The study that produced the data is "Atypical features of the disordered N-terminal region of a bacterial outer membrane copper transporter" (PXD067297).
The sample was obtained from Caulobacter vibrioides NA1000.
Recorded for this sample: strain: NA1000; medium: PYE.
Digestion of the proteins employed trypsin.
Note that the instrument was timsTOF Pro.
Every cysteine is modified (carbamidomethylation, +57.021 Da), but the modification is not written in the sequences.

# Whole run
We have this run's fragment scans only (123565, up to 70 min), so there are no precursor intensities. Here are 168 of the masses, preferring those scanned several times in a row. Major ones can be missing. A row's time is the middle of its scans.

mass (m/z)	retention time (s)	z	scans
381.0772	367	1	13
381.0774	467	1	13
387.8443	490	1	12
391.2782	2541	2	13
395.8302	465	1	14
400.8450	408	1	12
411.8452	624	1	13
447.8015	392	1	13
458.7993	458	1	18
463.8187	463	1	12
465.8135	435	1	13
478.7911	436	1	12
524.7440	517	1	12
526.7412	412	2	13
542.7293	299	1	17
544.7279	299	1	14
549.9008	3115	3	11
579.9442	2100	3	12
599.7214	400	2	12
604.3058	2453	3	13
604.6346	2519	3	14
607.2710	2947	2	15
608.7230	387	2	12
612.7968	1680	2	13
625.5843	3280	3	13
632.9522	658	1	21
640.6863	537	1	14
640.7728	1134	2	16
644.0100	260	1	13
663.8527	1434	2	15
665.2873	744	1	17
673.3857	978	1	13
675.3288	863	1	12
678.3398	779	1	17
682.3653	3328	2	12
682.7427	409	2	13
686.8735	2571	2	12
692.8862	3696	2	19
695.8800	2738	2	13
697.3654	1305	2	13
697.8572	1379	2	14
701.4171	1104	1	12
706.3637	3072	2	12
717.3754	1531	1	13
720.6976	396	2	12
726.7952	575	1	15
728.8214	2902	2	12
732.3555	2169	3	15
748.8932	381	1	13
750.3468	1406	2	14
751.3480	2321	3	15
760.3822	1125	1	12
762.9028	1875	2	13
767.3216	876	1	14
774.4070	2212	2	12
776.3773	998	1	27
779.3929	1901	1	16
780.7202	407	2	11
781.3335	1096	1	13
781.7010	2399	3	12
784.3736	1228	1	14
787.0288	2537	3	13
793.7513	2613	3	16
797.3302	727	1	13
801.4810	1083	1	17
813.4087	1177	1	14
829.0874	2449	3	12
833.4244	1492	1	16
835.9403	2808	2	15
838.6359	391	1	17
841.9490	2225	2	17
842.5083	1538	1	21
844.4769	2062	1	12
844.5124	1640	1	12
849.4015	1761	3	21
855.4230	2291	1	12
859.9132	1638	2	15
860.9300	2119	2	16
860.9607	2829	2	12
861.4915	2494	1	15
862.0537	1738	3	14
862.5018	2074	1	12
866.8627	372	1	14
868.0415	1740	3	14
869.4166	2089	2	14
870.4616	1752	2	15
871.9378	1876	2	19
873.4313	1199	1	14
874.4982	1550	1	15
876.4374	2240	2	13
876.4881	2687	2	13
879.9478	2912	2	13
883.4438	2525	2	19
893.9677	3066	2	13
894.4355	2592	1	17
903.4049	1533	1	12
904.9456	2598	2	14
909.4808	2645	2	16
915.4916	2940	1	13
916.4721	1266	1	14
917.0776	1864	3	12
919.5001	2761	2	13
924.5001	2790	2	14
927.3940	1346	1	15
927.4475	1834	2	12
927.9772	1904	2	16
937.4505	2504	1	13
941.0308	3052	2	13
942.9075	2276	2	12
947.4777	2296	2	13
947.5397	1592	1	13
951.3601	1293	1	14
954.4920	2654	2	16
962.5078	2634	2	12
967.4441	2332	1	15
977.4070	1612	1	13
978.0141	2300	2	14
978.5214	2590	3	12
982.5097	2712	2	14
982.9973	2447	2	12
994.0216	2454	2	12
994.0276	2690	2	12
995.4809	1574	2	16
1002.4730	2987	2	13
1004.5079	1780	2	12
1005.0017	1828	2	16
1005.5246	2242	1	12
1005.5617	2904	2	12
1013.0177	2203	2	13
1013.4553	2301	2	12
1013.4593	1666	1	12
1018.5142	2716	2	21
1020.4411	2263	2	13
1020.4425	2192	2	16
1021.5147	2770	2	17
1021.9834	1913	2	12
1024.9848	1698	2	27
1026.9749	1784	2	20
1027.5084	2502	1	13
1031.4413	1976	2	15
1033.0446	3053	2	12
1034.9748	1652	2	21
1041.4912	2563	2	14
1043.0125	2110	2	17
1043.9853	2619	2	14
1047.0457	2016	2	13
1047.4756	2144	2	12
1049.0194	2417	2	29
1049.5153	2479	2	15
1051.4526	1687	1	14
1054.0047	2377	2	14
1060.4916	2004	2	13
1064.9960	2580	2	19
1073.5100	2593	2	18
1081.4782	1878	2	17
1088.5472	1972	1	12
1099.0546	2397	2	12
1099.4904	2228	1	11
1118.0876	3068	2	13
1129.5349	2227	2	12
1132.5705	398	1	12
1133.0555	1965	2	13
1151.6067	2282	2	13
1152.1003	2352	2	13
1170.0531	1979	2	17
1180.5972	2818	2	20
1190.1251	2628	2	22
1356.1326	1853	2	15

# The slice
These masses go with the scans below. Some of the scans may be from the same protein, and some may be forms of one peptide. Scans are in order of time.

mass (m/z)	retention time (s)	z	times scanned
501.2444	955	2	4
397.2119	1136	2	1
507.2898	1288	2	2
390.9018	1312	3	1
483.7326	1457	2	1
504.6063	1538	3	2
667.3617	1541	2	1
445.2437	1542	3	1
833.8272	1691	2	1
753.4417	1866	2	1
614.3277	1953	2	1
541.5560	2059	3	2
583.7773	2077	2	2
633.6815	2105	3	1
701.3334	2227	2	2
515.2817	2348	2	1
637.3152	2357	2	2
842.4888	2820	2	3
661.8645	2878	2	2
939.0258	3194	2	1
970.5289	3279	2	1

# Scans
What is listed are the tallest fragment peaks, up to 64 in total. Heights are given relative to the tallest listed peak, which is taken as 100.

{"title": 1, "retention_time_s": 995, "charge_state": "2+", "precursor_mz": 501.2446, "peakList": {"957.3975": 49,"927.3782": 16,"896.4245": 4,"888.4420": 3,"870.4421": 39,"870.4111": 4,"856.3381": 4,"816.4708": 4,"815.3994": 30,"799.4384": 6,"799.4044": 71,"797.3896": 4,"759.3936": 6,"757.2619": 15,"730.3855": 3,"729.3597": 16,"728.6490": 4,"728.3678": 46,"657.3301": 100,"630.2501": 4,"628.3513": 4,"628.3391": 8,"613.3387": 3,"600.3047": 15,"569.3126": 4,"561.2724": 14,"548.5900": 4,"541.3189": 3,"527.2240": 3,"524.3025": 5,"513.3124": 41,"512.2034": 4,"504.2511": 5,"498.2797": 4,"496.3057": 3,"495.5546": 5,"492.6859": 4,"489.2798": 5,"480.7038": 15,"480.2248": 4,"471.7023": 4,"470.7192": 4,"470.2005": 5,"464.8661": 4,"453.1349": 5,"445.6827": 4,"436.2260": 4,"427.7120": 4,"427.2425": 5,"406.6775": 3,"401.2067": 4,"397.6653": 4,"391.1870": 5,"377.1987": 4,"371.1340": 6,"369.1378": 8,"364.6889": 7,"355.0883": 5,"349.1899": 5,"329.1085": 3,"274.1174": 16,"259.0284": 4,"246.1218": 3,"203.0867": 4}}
Labelled peaks: y5 = 600.3047; y6 = 657.3301; y7 = 728.3678; y7++ = 364.6889; y8 = 799.4044; y9 = 870.4421; b2 = 203.0867; b3 = 274.1174; b8-H2O++ = 377.1987; internal-GVNR = 427.2425
Possible peptides:
  MAAAGVNRPD	99%

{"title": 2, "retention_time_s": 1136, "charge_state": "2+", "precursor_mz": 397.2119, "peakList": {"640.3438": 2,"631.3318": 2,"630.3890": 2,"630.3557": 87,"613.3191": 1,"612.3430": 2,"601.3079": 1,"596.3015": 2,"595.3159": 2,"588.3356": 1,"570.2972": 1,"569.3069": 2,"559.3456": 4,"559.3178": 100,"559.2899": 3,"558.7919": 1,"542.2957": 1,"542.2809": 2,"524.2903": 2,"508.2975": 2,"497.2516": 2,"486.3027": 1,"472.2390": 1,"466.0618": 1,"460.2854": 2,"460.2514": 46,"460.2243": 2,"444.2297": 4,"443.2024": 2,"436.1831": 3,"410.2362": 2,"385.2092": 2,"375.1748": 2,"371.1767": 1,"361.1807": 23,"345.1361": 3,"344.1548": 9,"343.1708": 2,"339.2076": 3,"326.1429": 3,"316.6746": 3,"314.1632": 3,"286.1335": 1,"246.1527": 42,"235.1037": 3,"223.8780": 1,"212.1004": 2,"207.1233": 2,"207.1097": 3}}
Labelled peaks: y2 = 246.1527; y3 = 361.1807; y4 = 460.2514; y5 = 559.3178; y6 = 630.3557; b2 = 235.1037; y3-H2O = 343.1708; y3-NH3 = 344.1548; y5-NH3 = 542.2957; y6-H2O = 612.3430; y6-NH3 = 613.3191; b6-H2O = 601.3079; a2 = 207.1097; internal-AVVD = 385.2092
Possible peptides:
  YAVVDAR	99%

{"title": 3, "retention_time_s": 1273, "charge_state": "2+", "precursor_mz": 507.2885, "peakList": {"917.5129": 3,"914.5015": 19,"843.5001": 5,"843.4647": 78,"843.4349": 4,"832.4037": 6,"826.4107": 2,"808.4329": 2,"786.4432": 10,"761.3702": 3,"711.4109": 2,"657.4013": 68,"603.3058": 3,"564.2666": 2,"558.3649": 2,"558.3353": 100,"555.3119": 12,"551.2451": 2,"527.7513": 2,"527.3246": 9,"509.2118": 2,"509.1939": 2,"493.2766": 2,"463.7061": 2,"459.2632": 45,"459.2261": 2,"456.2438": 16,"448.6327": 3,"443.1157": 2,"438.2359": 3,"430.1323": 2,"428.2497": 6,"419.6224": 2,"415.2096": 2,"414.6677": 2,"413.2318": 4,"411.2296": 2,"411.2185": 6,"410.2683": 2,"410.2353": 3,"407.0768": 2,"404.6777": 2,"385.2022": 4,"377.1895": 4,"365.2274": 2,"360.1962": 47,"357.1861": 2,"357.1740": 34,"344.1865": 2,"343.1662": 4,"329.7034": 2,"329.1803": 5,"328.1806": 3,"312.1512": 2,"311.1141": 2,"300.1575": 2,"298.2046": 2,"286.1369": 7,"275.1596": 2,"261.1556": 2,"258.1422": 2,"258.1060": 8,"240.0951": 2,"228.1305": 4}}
Labelled peaks: y4 = 360.1962; y5 = 459.2632; y6 = 558.3353; y7 = 657.4013; y8 = 786.4432; y9 = 843.4647; y10 = 914.5015; b3 = 228.1305; b4 = 357.1740; b5 = 456.2438; b6 = 555.3119; b8 = 711.4109; y4-NH3 = 343.1662; y9-H2O++ = 413.2318; b5-H2O = 438.2359; a4 = 329.1803; a5 = 428.2497; internal-AGE-H2O = 240.0951; internal-AGE = 258.1060; internal-GEV = 286.1369
Possible peptides:
  VAGEVVVGAGR	99%

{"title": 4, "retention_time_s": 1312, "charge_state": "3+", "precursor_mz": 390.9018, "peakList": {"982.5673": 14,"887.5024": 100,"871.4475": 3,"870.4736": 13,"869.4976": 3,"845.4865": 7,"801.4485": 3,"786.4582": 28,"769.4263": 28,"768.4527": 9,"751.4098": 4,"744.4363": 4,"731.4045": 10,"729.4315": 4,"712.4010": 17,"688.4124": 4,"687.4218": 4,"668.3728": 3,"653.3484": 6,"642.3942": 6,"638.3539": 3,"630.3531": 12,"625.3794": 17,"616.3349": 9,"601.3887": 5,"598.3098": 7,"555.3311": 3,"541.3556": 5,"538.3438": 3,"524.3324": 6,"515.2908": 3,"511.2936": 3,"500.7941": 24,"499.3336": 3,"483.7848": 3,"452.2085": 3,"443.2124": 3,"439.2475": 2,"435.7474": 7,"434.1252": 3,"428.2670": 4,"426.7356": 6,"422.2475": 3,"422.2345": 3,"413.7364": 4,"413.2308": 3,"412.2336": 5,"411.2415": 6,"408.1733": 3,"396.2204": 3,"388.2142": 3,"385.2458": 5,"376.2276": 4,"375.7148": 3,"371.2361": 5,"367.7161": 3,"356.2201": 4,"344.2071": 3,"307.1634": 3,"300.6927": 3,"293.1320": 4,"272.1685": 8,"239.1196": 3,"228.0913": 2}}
Labelled peaks: y2 = 272.1685; y3 = 428.2670; y4 = 541.3556; y5 = 642.3942; y6 = 729.4315; y7 = 786.4582; y8 = 887.5024; y9++ = 500.7941; b4 = 385.2458; b7 = 630.3531; y3-NH3 = 411.2415; y4-NH3 = 524.3324; y5-NH3 = 625.3794; y6-NH3 = 712.4010; y6-H2O++ = 356.2201; y7-H2O = 768.4527; y7-NH3 = 769.4263; y8-H2O = 869.4976; y8-NH3 = 870.4736; y8-NH3++ = 435.7474; y9-H2O = 982.5673; b6-H2O = 511.2936; internal-TLR = 371.2361
Possible peptides:
  AVITGSTLRPR	99%

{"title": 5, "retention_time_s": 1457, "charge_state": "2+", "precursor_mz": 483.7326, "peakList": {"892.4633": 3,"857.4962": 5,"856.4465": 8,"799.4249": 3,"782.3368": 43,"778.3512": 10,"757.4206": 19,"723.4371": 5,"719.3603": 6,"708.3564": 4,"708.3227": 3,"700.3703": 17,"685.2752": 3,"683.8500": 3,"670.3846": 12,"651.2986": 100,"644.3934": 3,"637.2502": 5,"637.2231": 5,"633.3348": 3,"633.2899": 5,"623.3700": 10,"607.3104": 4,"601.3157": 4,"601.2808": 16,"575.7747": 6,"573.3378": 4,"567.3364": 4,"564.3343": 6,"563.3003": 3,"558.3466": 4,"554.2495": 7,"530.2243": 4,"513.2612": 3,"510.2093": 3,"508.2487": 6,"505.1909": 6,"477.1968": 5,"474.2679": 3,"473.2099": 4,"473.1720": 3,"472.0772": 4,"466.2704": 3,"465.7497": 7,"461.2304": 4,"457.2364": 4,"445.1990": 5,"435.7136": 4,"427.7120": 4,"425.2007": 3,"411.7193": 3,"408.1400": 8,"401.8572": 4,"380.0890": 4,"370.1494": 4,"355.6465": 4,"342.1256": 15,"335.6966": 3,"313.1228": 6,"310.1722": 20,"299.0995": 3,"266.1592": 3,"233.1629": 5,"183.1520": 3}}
Labelled peaks: y2 = 310.1722; y3 = 425.2007; y4 = 554.2495; y5 = 651.2986; y6 = 782.3368; y5-H2O = 633.2899; internal-PED = 342.1256; internal-EDY = 408.1400; internal-MPED = 473.1720; internal-PEDY = 505.1909
Possible peptides:
  ALMPEDYK	98%

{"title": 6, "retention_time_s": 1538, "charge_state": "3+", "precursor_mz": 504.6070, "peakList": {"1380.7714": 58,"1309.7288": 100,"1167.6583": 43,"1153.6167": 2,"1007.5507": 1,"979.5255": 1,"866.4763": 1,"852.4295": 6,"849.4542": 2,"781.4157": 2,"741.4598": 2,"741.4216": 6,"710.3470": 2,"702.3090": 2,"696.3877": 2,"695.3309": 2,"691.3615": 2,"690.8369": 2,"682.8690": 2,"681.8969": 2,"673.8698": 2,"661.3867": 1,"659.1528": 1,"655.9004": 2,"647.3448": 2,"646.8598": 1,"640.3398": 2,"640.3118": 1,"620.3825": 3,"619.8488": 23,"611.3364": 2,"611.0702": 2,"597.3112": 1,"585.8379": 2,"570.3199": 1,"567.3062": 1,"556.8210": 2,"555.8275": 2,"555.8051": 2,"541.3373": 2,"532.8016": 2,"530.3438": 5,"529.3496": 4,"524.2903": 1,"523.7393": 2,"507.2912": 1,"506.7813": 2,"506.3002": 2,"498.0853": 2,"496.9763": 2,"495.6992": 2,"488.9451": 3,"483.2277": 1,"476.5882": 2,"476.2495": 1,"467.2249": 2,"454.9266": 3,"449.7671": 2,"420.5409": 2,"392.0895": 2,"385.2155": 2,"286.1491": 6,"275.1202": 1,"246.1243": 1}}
Compared with scan 1, the neutral mass is about 510.32 Da heavier. Moved by the same mass, divided by the ion's charge: that scan's y6 to 1167.6583 (y10 here), y7++ to 619.8488 (y11++ here), y8 to 1309.7288 (y12 here), y9 to 1380.7714 (y13 here).
Labelled peaks: y4 = 529.3496; y6 = 741.4216; y9++ = 555.8275; y10 = 1167.6583; y11++ = 619.8488; y12 = 1309.7288; y13 = 1380.7714; y2-NH3 = 286.1491; y11-NH3++ = 611.3364; y12-NH3++ = 646.8598; y13-H2O++ = 681.8969; b10-H2O++ = 483.2277; a3 = 246.1243
Possible peptides:
  MAAAGVNRPDLLQR	99%

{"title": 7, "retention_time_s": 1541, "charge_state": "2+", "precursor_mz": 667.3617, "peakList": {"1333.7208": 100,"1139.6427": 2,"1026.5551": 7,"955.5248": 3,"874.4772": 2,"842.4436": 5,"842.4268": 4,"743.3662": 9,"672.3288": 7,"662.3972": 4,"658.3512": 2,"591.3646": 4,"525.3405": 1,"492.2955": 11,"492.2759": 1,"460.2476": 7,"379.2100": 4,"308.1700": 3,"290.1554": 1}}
Labelled peaks: y4 = 460.2476; y6 = 672.3288; y7 = 743.3662; y8 = 842.4436; y9 = 955.5248; y10 = 1026.5551; y11 = 1139.6427; b3 = 308.1700; b4 = 379.2100; b5 = 492.2955; b6 = 591.3646; b7 = 662.3972; b9 = 874.4772; b3-H2O = 290.1554; precursor-H2O++ = 658.3512; precursor = 1333.7208
Possible peptides:
  HGIAIVAPDTSPR	99%

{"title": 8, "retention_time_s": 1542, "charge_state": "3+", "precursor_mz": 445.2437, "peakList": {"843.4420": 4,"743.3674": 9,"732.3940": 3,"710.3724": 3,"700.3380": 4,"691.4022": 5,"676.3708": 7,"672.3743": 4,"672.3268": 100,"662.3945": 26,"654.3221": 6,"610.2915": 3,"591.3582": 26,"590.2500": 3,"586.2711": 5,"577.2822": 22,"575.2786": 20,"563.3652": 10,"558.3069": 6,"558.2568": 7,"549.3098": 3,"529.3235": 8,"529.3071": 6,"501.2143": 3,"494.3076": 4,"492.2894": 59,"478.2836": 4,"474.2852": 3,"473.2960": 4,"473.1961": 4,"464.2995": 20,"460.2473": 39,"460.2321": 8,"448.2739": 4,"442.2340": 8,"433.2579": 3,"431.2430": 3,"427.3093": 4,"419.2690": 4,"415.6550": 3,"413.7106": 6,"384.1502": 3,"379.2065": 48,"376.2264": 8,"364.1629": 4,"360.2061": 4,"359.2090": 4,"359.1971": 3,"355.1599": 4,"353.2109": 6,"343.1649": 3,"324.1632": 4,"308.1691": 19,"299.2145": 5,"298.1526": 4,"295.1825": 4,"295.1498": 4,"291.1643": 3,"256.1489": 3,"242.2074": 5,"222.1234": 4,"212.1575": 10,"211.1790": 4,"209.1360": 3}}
The same neutral mass as scan 7, at another charge and at about the same time. The peaks in common include scan 7's b3, b4, b5, b6, b7, y4, y6 and y7.
Labelled peaks: y3 = 359.1971; y4 = 460.2473; y5 = 575.2786; y6 = 672.3268; y7 = 743.3674; b3 = 308.1691; b4 = 379.2065; b5 = 492.2894; b6 = 591.3582; b7 = 662.3945; y4-H2O = 442.2340; y6-H2O = 654.3221; b5-H2O = 474.2852; a6 = 563.3652
Possible peptides:
  HGIAIVAPDTSPR	99%

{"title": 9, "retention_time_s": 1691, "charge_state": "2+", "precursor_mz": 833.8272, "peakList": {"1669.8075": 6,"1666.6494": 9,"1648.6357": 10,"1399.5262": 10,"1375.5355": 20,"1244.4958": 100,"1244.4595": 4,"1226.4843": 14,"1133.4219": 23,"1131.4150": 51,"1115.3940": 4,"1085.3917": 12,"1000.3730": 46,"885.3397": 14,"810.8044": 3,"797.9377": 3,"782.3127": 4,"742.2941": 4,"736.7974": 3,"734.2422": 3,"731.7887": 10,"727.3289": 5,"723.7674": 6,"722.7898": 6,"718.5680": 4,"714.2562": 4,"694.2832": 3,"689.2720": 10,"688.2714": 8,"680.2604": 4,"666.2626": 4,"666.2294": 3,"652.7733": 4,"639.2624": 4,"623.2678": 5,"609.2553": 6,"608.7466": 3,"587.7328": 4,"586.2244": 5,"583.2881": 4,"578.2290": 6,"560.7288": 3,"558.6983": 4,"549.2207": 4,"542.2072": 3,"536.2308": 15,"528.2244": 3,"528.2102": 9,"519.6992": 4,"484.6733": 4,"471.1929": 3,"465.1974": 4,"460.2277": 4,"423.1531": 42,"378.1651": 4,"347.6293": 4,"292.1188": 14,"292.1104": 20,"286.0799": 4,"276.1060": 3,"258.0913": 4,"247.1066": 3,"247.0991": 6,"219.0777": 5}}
Labelled peaks: y3 = 292.1104; y4 = 423.1531; y5 = 536.2308; y7 = 782.3127; b4 = 471.1929; b5 = 586.2244; b8 = 885.3397; b9 = 1000.3730; b10 = 1131.4150; b11 = 1244.4958; b12 = 1375.5355; b12++ = 688.2714; b13++ = 731.7887; b11-H2O = 1226.4843; b13-H2O++ = 722.7898; precursor = 1666.6494; internal-MS = 219.0777
Possible peptides:
  AFHDDNGQDMLMSGE	99%

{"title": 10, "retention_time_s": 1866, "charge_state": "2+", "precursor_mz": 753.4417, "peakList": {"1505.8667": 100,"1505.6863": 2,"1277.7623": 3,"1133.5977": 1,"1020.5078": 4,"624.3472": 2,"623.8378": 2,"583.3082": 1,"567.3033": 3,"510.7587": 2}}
Labelled peaks: y12 = 1277.7623; b5 = 583.3082; b10 = 1020.5078; b10++ = 510.7587; b11 = 1133.5977; b11++ = 567.3033; b12++ = 623.8378; precursor = 1505.8667
Possible peptides:
  LDRPTPGPGEILIK	90%

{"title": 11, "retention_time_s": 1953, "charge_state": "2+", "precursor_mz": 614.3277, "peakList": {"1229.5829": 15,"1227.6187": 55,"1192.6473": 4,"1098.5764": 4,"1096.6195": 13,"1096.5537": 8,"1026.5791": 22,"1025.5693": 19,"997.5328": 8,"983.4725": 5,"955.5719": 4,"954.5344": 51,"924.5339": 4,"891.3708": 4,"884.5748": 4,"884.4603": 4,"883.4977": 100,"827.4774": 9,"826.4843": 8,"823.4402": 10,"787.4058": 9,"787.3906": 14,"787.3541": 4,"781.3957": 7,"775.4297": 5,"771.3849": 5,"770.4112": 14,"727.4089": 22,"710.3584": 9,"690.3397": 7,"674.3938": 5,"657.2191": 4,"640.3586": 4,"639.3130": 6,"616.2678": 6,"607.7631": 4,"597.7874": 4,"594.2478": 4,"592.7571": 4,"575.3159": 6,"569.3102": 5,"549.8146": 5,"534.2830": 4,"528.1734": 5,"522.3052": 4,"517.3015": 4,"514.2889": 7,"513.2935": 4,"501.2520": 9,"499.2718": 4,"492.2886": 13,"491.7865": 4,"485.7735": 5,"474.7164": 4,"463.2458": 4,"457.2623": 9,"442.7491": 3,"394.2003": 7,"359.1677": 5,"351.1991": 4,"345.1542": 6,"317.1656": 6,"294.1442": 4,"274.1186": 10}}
Compared with scan 1, this peptide measures about 226.17 Da heavier. Shared peaks include scan 1's b3. Moved by the same mass: that scan's y5 to 826.4843 (y7 here), y6 to 883.4977 (y8 here), y7 to 954.5344 (y9 here), y8 to 1025.5693 (y10 here), y9 to 1096.6195 (y11 here).
Labelled peaks: y4 = 457.2623; y6 = 727.4089; y7 = 826.4843; y8 = 883.4977; y9 = 954.5344; y10 = 1025.5693; y10++ = 513.2935; y11 = 1096.6195; b3 = 274.1186; b4 = 345.1542; b6 = 501.2520; b8 = 771.3849; b10 = 983.4725; b11 = 1096.5537; a4 = 317.1656; y10 M+1 = 1026.5791
Possible peptides:
  MAAAGVNRPDLL	99%

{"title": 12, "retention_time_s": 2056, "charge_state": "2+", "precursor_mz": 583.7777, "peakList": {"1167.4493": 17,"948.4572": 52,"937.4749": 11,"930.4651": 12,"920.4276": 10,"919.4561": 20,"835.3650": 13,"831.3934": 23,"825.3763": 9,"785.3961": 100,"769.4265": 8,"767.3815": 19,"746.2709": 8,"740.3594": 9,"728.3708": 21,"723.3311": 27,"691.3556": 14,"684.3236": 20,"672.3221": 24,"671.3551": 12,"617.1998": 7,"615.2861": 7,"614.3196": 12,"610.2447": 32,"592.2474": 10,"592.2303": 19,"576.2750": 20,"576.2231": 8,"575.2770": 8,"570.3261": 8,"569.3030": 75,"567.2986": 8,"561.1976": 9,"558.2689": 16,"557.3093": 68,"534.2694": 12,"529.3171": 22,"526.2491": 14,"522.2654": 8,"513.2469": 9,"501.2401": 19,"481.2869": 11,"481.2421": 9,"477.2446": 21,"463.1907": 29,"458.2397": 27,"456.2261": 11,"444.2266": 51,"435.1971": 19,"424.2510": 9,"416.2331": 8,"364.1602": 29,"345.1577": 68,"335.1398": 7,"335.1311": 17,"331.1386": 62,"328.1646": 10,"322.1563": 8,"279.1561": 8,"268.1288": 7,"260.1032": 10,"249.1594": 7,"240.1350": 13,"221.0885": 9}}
Labelled peaks: y7 = 610.2447; y8 = 723.3311; b2 = 260.1032; b3 = 331.1386; b4 = 444.2266; b5 = 557.3093; b7 = 671.3551; b8 = 728.3708; b9 = 785.3961; b10 = 948.4572; y7-H2O = 592.2303; b9-H2O = 767.3815; a4 = 416.2331; a5 = 529.3171; internal-GGGY = 335.1311; internal-CAL = 345.1577; internal-CALL = 458.2397
Possible peptides:
  VCALLGGGGYAE	99%

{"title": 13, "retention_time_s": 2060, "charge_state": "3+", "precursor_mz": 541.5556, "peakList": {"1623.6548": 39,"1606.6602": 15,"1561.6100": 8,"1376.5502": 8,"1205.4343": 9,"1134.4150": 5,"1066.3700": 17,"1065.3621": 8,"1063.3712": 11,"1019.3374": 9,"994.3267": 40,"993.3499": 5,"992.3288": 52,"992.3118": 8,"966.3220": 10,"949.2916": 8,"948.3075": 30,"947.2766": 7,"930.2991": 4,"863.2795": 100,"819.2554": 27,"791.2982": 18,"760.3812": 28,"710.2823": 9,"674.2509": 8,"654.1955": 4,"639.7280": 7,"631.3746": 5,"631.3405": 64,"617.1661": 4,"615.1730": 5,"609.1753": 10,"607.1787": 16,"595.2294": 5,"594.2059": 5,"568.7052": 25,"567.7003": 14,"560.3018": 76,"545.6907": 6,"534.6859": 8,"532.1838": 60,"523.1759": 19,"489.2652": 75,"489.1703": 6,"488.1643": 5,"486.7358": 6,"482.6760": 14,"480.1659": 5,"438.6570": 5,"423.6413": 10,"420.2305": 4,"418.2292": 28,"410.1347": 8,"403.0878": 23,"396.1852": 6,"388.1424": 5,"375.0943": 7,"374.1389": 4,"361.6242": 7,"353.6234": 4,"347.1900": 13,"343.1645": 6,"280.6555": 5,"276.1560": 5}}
Labelled peaks: -
Possible peptides: none found

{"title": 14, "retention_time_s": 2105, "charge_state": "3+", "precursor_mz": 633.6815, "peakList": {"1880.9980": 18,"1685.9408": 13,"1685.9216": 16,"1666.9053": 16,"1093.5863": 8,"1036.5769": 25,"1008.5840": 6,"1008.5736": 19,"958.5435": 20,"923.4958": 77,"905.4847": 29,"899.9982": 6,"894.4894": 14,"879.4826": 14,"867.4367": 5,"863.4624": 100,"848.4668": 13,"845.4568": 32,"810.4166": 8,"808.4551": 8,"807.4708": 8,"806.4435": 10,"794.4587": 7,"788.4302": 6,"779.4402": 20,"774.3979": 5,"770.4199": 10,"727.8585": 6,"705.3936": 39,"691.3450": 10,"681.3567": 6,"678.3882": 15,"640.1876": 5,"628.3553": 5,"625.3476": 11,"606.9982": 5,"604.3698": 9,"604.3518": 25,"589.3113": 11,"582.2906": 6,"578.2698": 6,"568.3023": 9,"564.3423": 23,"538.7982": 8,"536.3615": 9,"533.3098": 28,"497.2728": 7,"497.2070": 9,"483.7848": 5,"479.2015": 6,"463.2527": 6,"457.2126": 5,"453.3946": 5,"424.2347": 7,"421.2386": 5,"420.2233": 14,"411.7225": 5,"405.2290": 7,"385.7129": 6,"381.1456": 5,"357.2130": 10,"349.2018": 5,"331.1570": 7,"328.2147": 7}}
Labelled peaks: y4 = 420.2233; y5 = 533.3098; y6 = 604.3518; y7 = 705.3936; y8 = 806.4435; y9 = 863.4624; b5 = 564.3423; b7 = 678.3882; b8 = 779.4402; b10 = 923.4958; b11 = 1036.5769; b12 = 1093.5863; y8-H2O = 788.4302; y9-H2O = 845.4568; y10-H2O = 958.5435; y18-H2O = 1666.9053; b9-H2O = 848.4668; b10-H2O = 905.4847; a11 = 1008.5840; internal-TAIA = 357.2130
Possible peptides:
  TLLVHGGTSGIGTTAIAMAK	99%

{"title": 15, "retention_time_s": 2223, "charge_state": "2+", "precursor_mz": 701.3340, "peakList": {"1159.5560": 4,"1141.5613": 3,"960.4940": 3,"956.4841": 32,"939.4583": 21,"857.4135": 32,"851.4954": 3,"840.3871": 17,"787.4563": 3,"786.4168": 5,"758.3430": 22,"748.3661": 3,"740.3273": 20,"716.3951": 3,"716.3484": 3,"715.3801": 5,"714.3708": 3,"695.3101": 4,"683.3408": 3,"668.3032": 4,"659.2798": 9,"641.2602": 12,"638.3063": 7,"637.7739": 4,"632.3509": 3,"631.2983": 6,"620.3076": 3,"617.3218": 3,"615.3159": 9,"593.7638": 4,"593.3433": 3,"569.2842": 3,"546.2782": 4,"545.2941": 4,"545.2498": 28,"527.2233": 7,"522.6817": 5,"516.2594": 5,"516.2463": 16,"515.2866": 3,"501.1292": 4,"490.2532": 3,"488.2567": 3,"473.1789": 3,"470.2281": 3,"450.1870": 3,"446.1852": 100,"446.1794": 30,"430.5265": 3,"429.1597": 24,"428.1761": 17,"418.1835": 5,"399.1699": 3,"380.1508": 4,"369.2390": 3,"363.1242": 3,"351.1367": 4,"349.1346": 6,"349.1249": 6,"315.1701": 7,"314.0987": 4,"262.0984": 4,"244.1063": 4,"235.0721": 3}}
Labelled peaks: y2 = 262.0984; y3 = 349.1346; y4 = 446.1852; y5 = 545.2498; y11 = 1159.5560; b7 = 659.2798; b8 = 758.3430; b9 = 857.4135; b10 = 956.4841; y4-H2O = 428.1761; y4-NH3 = 429.1597; y11-H2O = 1141.5613; b5-NH3 = 380.1508; b6-NH3 = 527.2233; b7-H2O = 641.2602; b8-H2O = 740.3273; b9-NH3 = 840.3871; b10-NH3 = 939.4583; internal-PGFDV = 516.2463
Possible peptides:
  AGNPGFDVVVPSNE	99%

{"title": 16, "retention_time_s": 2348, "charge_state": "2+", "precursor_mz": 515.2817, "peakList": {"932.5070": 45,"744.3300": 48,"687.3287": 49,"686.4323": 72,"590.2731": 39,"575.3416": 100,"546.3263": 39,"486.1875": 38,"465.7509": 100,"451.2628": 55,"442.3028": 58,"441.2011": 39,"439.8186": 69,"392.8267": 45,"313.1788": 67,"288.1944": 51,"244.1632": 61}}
Labelled peaks: y2 = 244.1632; y4 = 442.3028; y8 = 932.5070; b4 = 441.2011; b6 = 687.3287
Possible peptides:
  PDLDFVVPK	99%

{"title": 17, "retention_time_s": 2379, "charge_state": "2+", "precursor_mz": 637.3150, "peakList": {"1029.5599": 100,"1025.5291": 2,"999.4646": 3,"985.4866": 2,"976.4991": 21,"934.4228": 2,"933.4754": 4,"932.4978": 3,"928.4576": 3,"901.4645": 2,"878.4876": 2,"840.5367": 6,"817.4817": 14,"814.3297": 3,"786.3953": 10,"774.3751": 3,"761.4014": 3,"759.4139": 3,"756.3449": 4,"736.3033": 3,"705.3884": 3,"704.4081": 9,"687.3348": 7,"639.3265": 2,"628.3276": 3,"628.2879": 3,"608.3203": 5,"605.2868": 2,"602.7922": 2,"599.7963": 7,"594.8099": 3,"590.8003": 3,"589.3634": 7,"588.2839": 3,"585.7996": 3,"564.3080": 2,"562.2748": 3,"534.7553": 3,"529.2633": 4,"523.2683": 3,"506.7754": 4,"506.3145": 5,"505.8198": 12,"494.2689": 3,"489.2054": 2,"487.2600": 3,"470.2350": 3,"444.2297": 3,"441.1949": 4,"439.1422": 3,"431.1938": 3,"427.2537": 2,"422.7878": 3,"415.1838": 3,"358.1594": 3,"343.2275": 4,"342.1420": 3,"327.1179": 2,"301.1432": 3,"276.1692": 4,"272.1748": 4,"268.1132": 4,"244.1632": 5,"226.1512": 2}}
Labelled peaks: y2 = 244.1632; y3 = 343.2275; y5 = 589.3634; y6 = 704.4081; y7 = 817.4817; y8 = 932.4978; y9 = 1029.5599; y2-H2O = 226.1512; y9-NH3++ = 506.7754; b4-H2O = 439.1422; b7-H2O = 814.3297; internal-DPDL = 441.1949
Possible peptides:
  EDPDLDFVVPK	99%

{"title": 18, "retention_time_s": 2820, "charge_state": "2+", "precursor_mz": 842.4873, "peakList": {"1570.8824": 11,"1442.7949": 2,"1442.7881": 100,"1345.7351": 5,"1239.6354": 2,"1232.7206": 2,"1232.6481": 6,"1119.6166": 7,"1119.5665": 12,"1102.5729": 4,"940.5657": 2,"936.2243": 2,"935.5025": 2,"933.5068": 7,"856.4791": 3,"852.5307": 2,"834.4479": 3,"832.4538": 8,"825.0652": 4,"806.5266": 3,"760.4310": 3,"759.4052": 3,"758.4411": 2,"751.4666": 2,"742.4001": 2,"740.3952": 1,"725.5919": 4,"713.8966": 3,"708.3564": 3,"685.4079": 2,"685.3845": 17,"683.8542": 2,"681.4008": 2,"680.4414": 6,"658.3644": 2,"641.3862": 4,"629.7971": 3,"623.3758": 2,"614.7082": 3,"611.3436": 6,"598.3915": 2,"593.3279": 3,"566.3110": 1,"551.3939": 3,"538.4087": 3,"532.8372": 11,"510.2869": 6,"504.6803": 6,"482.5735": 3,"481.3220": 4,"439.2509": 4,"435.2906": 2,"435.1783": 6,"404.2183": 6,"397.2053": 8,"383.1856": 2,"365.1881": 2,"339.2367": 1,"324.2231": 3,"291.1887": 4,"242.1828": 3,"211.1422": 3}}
Labelled peaks: y4 = 404.2183; y7 = 685.3845; y8 = 832.4538; y9 = 933.5068; y11 = 1119.5665; y12 = 1232.6481; y13 = 1345.7351; y14 = 1442.7881; y15 = 1570.8824; b2 = 242.1828; b3 = 339.2367; b6 = 680.4414; b7 = 751.4666; b8 = 852.5307; b4-NH3 = 435.2906; b15-H2O++ = 760.4310; internal-PI = 211.1422; internal-PLAD = 397.2053; internal-PIIDAT = 611.3436
Possible peptides:
  LKPIIDATFPLADAAK	99%

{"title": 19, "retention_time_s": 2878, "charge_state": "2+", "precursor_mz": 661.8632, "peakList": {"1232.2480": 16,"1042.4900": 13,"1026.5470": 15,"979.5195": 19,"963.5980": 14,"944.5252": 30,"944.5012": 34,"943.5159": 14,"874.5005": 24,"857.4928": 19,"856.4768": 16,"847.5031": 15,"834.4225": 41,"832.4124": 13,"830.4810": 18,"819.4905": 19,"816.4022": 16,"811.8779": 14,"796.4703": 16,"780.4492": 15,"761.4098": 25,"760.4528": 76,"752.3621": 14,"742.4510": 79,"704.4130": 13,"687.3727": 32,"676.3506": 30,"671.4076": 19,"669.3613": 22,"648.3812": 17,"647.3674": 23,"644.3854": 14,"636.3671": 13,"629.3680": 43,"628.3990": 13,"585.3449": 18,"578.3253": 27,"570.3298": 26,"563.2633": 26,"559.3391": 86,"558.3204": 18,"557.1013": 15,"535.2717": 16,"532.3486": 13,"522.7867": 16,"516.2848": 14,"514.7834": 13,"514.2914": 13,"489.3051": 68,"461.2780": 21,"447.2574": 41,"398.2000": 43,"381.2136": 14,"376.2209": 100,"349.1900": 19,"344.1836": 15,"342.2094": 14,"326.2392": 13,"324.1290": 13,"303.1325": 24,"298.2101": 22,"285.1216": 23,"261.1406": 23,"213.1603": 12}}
Labelled peaks: y2 = 261.1406; y6 = 563.2633; y7 = 676.3506; y9 = 834.4225; b2 = 213.1603; b3 = 376.2209; b4 = 489.3051; b6 = 647.3674; b7 = 760.4528; b9 = 874.5005; y3-H2O = 344.1836; y9-H2O = 816.4022; b6-H2O = 629.3680; b7-H2O = 742.4510; b9-H2O = 856.4768; b10-H2O = 943.5159; internal-VYIA = 447.2574
Possible peptides:
  IVYIASLGGSTLE	99%

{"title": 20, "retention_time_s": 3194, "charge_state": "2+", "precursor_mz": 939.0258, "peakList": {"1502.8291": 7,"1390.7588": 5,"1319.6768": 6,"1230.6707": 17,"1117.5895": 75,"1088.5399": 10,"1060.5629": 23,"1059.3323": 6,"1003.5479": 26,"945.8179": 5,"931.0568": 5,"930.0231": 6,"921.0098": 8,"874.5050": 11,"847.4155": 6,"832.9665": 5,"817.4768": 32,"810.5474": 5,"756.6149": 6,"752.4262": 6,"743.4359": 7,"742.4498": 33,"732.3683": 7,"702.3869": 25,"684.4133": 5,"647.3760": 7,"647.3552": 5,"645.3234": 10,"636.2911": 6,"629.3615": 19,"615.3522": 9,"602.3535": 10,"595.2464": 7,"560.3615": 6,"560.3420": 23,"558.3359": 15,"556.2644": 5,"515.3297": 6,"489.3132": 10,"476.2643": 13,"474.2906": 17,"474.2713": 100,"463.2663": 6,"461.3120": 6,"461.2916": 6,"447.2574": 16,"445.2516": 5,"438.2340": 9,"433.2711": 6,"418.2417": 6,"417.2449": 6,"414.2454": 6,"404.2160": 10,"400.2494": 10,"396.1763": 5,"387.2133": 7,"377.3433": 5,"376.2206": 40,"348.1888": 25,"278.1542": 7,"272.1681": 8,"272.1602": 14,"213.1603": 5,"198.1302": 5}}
Relative to scan 19, the neutral mass is about 554.33 Da heavier. Shared peaks include scan 19's b2, b3, b4, b6 and b9. Moved by the same mass: scan 19's y6 to 1117.5895 (y11 here), y7 to 1230.6707 (y12 here).
Labelled peaks: y2 = 278.1542; y4 = 474.2713; y6 = 702.3869; y9 = 1003.5479; y10 = 1060.5629; y11 = 1117.5895; y12 = 1230.6707; y16++ = 832.9665; b2 = 213.1603; b3 = 376.2206; b4 = 489.3132; b5 = 560.3420; b6 = 647.3760; b8 = 817.4768; b9 = 874.5050; b6-H2O = 629.3615; b7-H2O = 742.4498; a4 = 461.3120; precursor-H2O++ = 930.0231; internal-IAS = 272.1602; internal-YIA = 348.1888; internal-VYIA = 447.2574
Possible peptides:
  IVYIASLGGSTLEVPVMK	99%

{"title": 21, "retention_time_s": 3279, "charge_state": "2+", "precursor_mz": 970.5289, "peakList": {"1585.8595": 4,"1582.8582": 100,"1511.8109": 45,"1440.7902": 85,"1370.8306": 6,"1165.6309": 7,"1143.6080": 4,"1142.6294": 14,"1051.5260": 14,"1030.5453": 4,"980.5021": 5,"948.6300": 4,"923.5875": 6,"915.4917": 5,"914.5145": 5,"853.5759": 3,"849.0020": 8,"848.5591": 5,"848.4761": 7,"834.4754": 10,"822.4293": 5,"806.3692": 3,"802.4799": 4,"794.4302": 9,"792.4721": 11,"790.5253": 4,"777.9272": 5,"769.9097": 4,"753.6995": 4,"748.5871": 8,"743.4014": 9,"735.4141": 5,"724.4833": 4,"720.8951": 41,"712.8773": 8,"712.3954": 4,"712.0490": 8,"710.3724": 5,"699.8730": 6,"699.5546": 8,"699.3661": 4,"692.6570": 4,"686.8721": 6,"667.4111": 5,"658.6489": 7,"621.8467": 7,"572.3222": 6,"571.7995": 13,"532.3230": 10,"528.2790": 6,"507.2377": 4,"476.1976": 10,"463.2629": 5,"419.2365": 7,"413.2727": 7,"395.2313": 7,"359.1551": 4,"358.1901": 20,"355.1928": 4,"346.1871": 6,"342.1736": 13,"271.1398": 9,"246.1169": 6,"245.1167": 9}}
Labelled peaks: y2 = 245.1167; y7 = 699.3661; b4 = 419.2365; b5 = 532.3230; b9 = 914.5145; b11 = 1142.6294; b14 = 1440.7902; b14++ = 720.8951; b15 = 1511.8109; b16 = 1582.8582; b17++ = 848.4761; b14-NH3++ = 712.3954; internal-QAA = 271.1398
Possible peptides:
  HALPIPGDLDLVQAAALPE	99%

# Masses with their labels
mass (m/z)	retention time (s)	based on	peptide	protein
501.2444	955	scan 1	MAAAGVNRPD	NAD(P)H quinone oxidoreductase, PIG3 family (A0A0H3CBI0)
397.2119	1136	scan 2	YAVVDAR	NAD(P)H quinone oxidoreductase, PIG3 family (A0A0H3CBI0)
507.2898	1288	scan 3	VAGEVVVGAGR	NAD(P)H quinone oxidoreductase, PIG3 family (A0A0H3CBI0)
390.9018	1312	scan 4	AVITGSTLRPR	NAD(P)H quinone oxidoreductase, PIG3 family (A0A0H3CBI0)
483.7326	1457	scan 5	ALMPEDYK	Putrescine-binding periplasmic protein (A0A0H3CBV6)
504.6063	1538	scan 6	MAAAGVNRPDLLQR	NAD(P)H quinone oxidoreductase, PIG3 family (A0A0H3CBI0)
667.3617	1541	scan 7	HGIAIVAPDTSPR	S-formylglutathione hydrolase (A0A0H3CB24)
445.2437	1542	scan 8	HGIAIVAPDTSPR	S-formylglutathione hydrolase (A0A0H3CB24)
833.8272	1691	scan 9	AFHDDNGQDMLMSGE	Putrescine-binding periplasmic protein (A0A0H3CBV6)
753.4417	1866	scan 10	LDRPTPGPGEILIK	NAD(P)H quinone oxidoreductase, PIG3 family (A0A0H3CBI0)
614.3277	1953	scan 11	MAAAGVNRPDLL	NAD(P)H quinone oxidoreductase, PIG3 family (A0A0H3CBI0)
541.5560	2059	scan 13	unlabelled	-
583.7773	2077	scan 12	VCALLGGGGYAE	NAD(P)H quinone oxidoreductase, PIG3 family (A0A0H3CBI0)
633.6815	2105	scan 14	TLLVHGGTSGIGTTAIAMAK	NAD(P)H quinone oxidoreductase, PIG3 family (A0A0H3CBI0)
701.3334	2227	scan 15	AGNPGFDVVVPSNE	Putrescine-binding periplasmic protein (A0A0H3CBV6)
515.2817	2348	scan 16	PDLDFVVPK	Putrescine-binding periplasmic protein (A0A0H3CBV6)
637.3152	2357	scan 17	EDPDLDFVVPK	Putrescine-binding periplasmic protein (A0A0H3CBV6)
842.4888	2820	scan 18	LKPIIDATFPLADAAK	NAD(P)H quinone oxidoreductase, PIG3 family (A0A0H3CBI0)
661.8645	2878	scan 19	IVYIASLGGSTLE	NAD(P)H quinone oxidoreductase, PIG3 family (A0A0H3CBI0)
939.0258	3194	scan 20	IVYIASLGGSTLEVPVMK	NAD(P)H quinone oxidoreductase, PIG3 family (A0A0H3CBI0)
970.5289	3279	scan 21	HALPIPGDLDLVQAAALPE	NAD(P)H quinone oxidoreductase, PIG3 family (A0A0H3CBI0)

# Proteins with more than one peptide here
- Scans 1, 2, 3, 4, 6, 10, 11, 12, 14, 18, 19, 20 and 21: 13 peptides of NAD(P)H quinone oxidoreductase, PIG3 family (CCNA_03402, A0A0H3CBI0). These scans cover residues 25-52, 70-80, 87-124, 144-163, 233-250, 256-266 and 291-306 of its 324 residues.
- Scans 5, 9, 15, 16 and 17: 5 peptides of Putrescine-binding periplasmic protein (CCNA_03239, A0A0H3CBV6). These scans cover residues 92-105, 228-242, 259-269 and 322-329 of its 368 residues.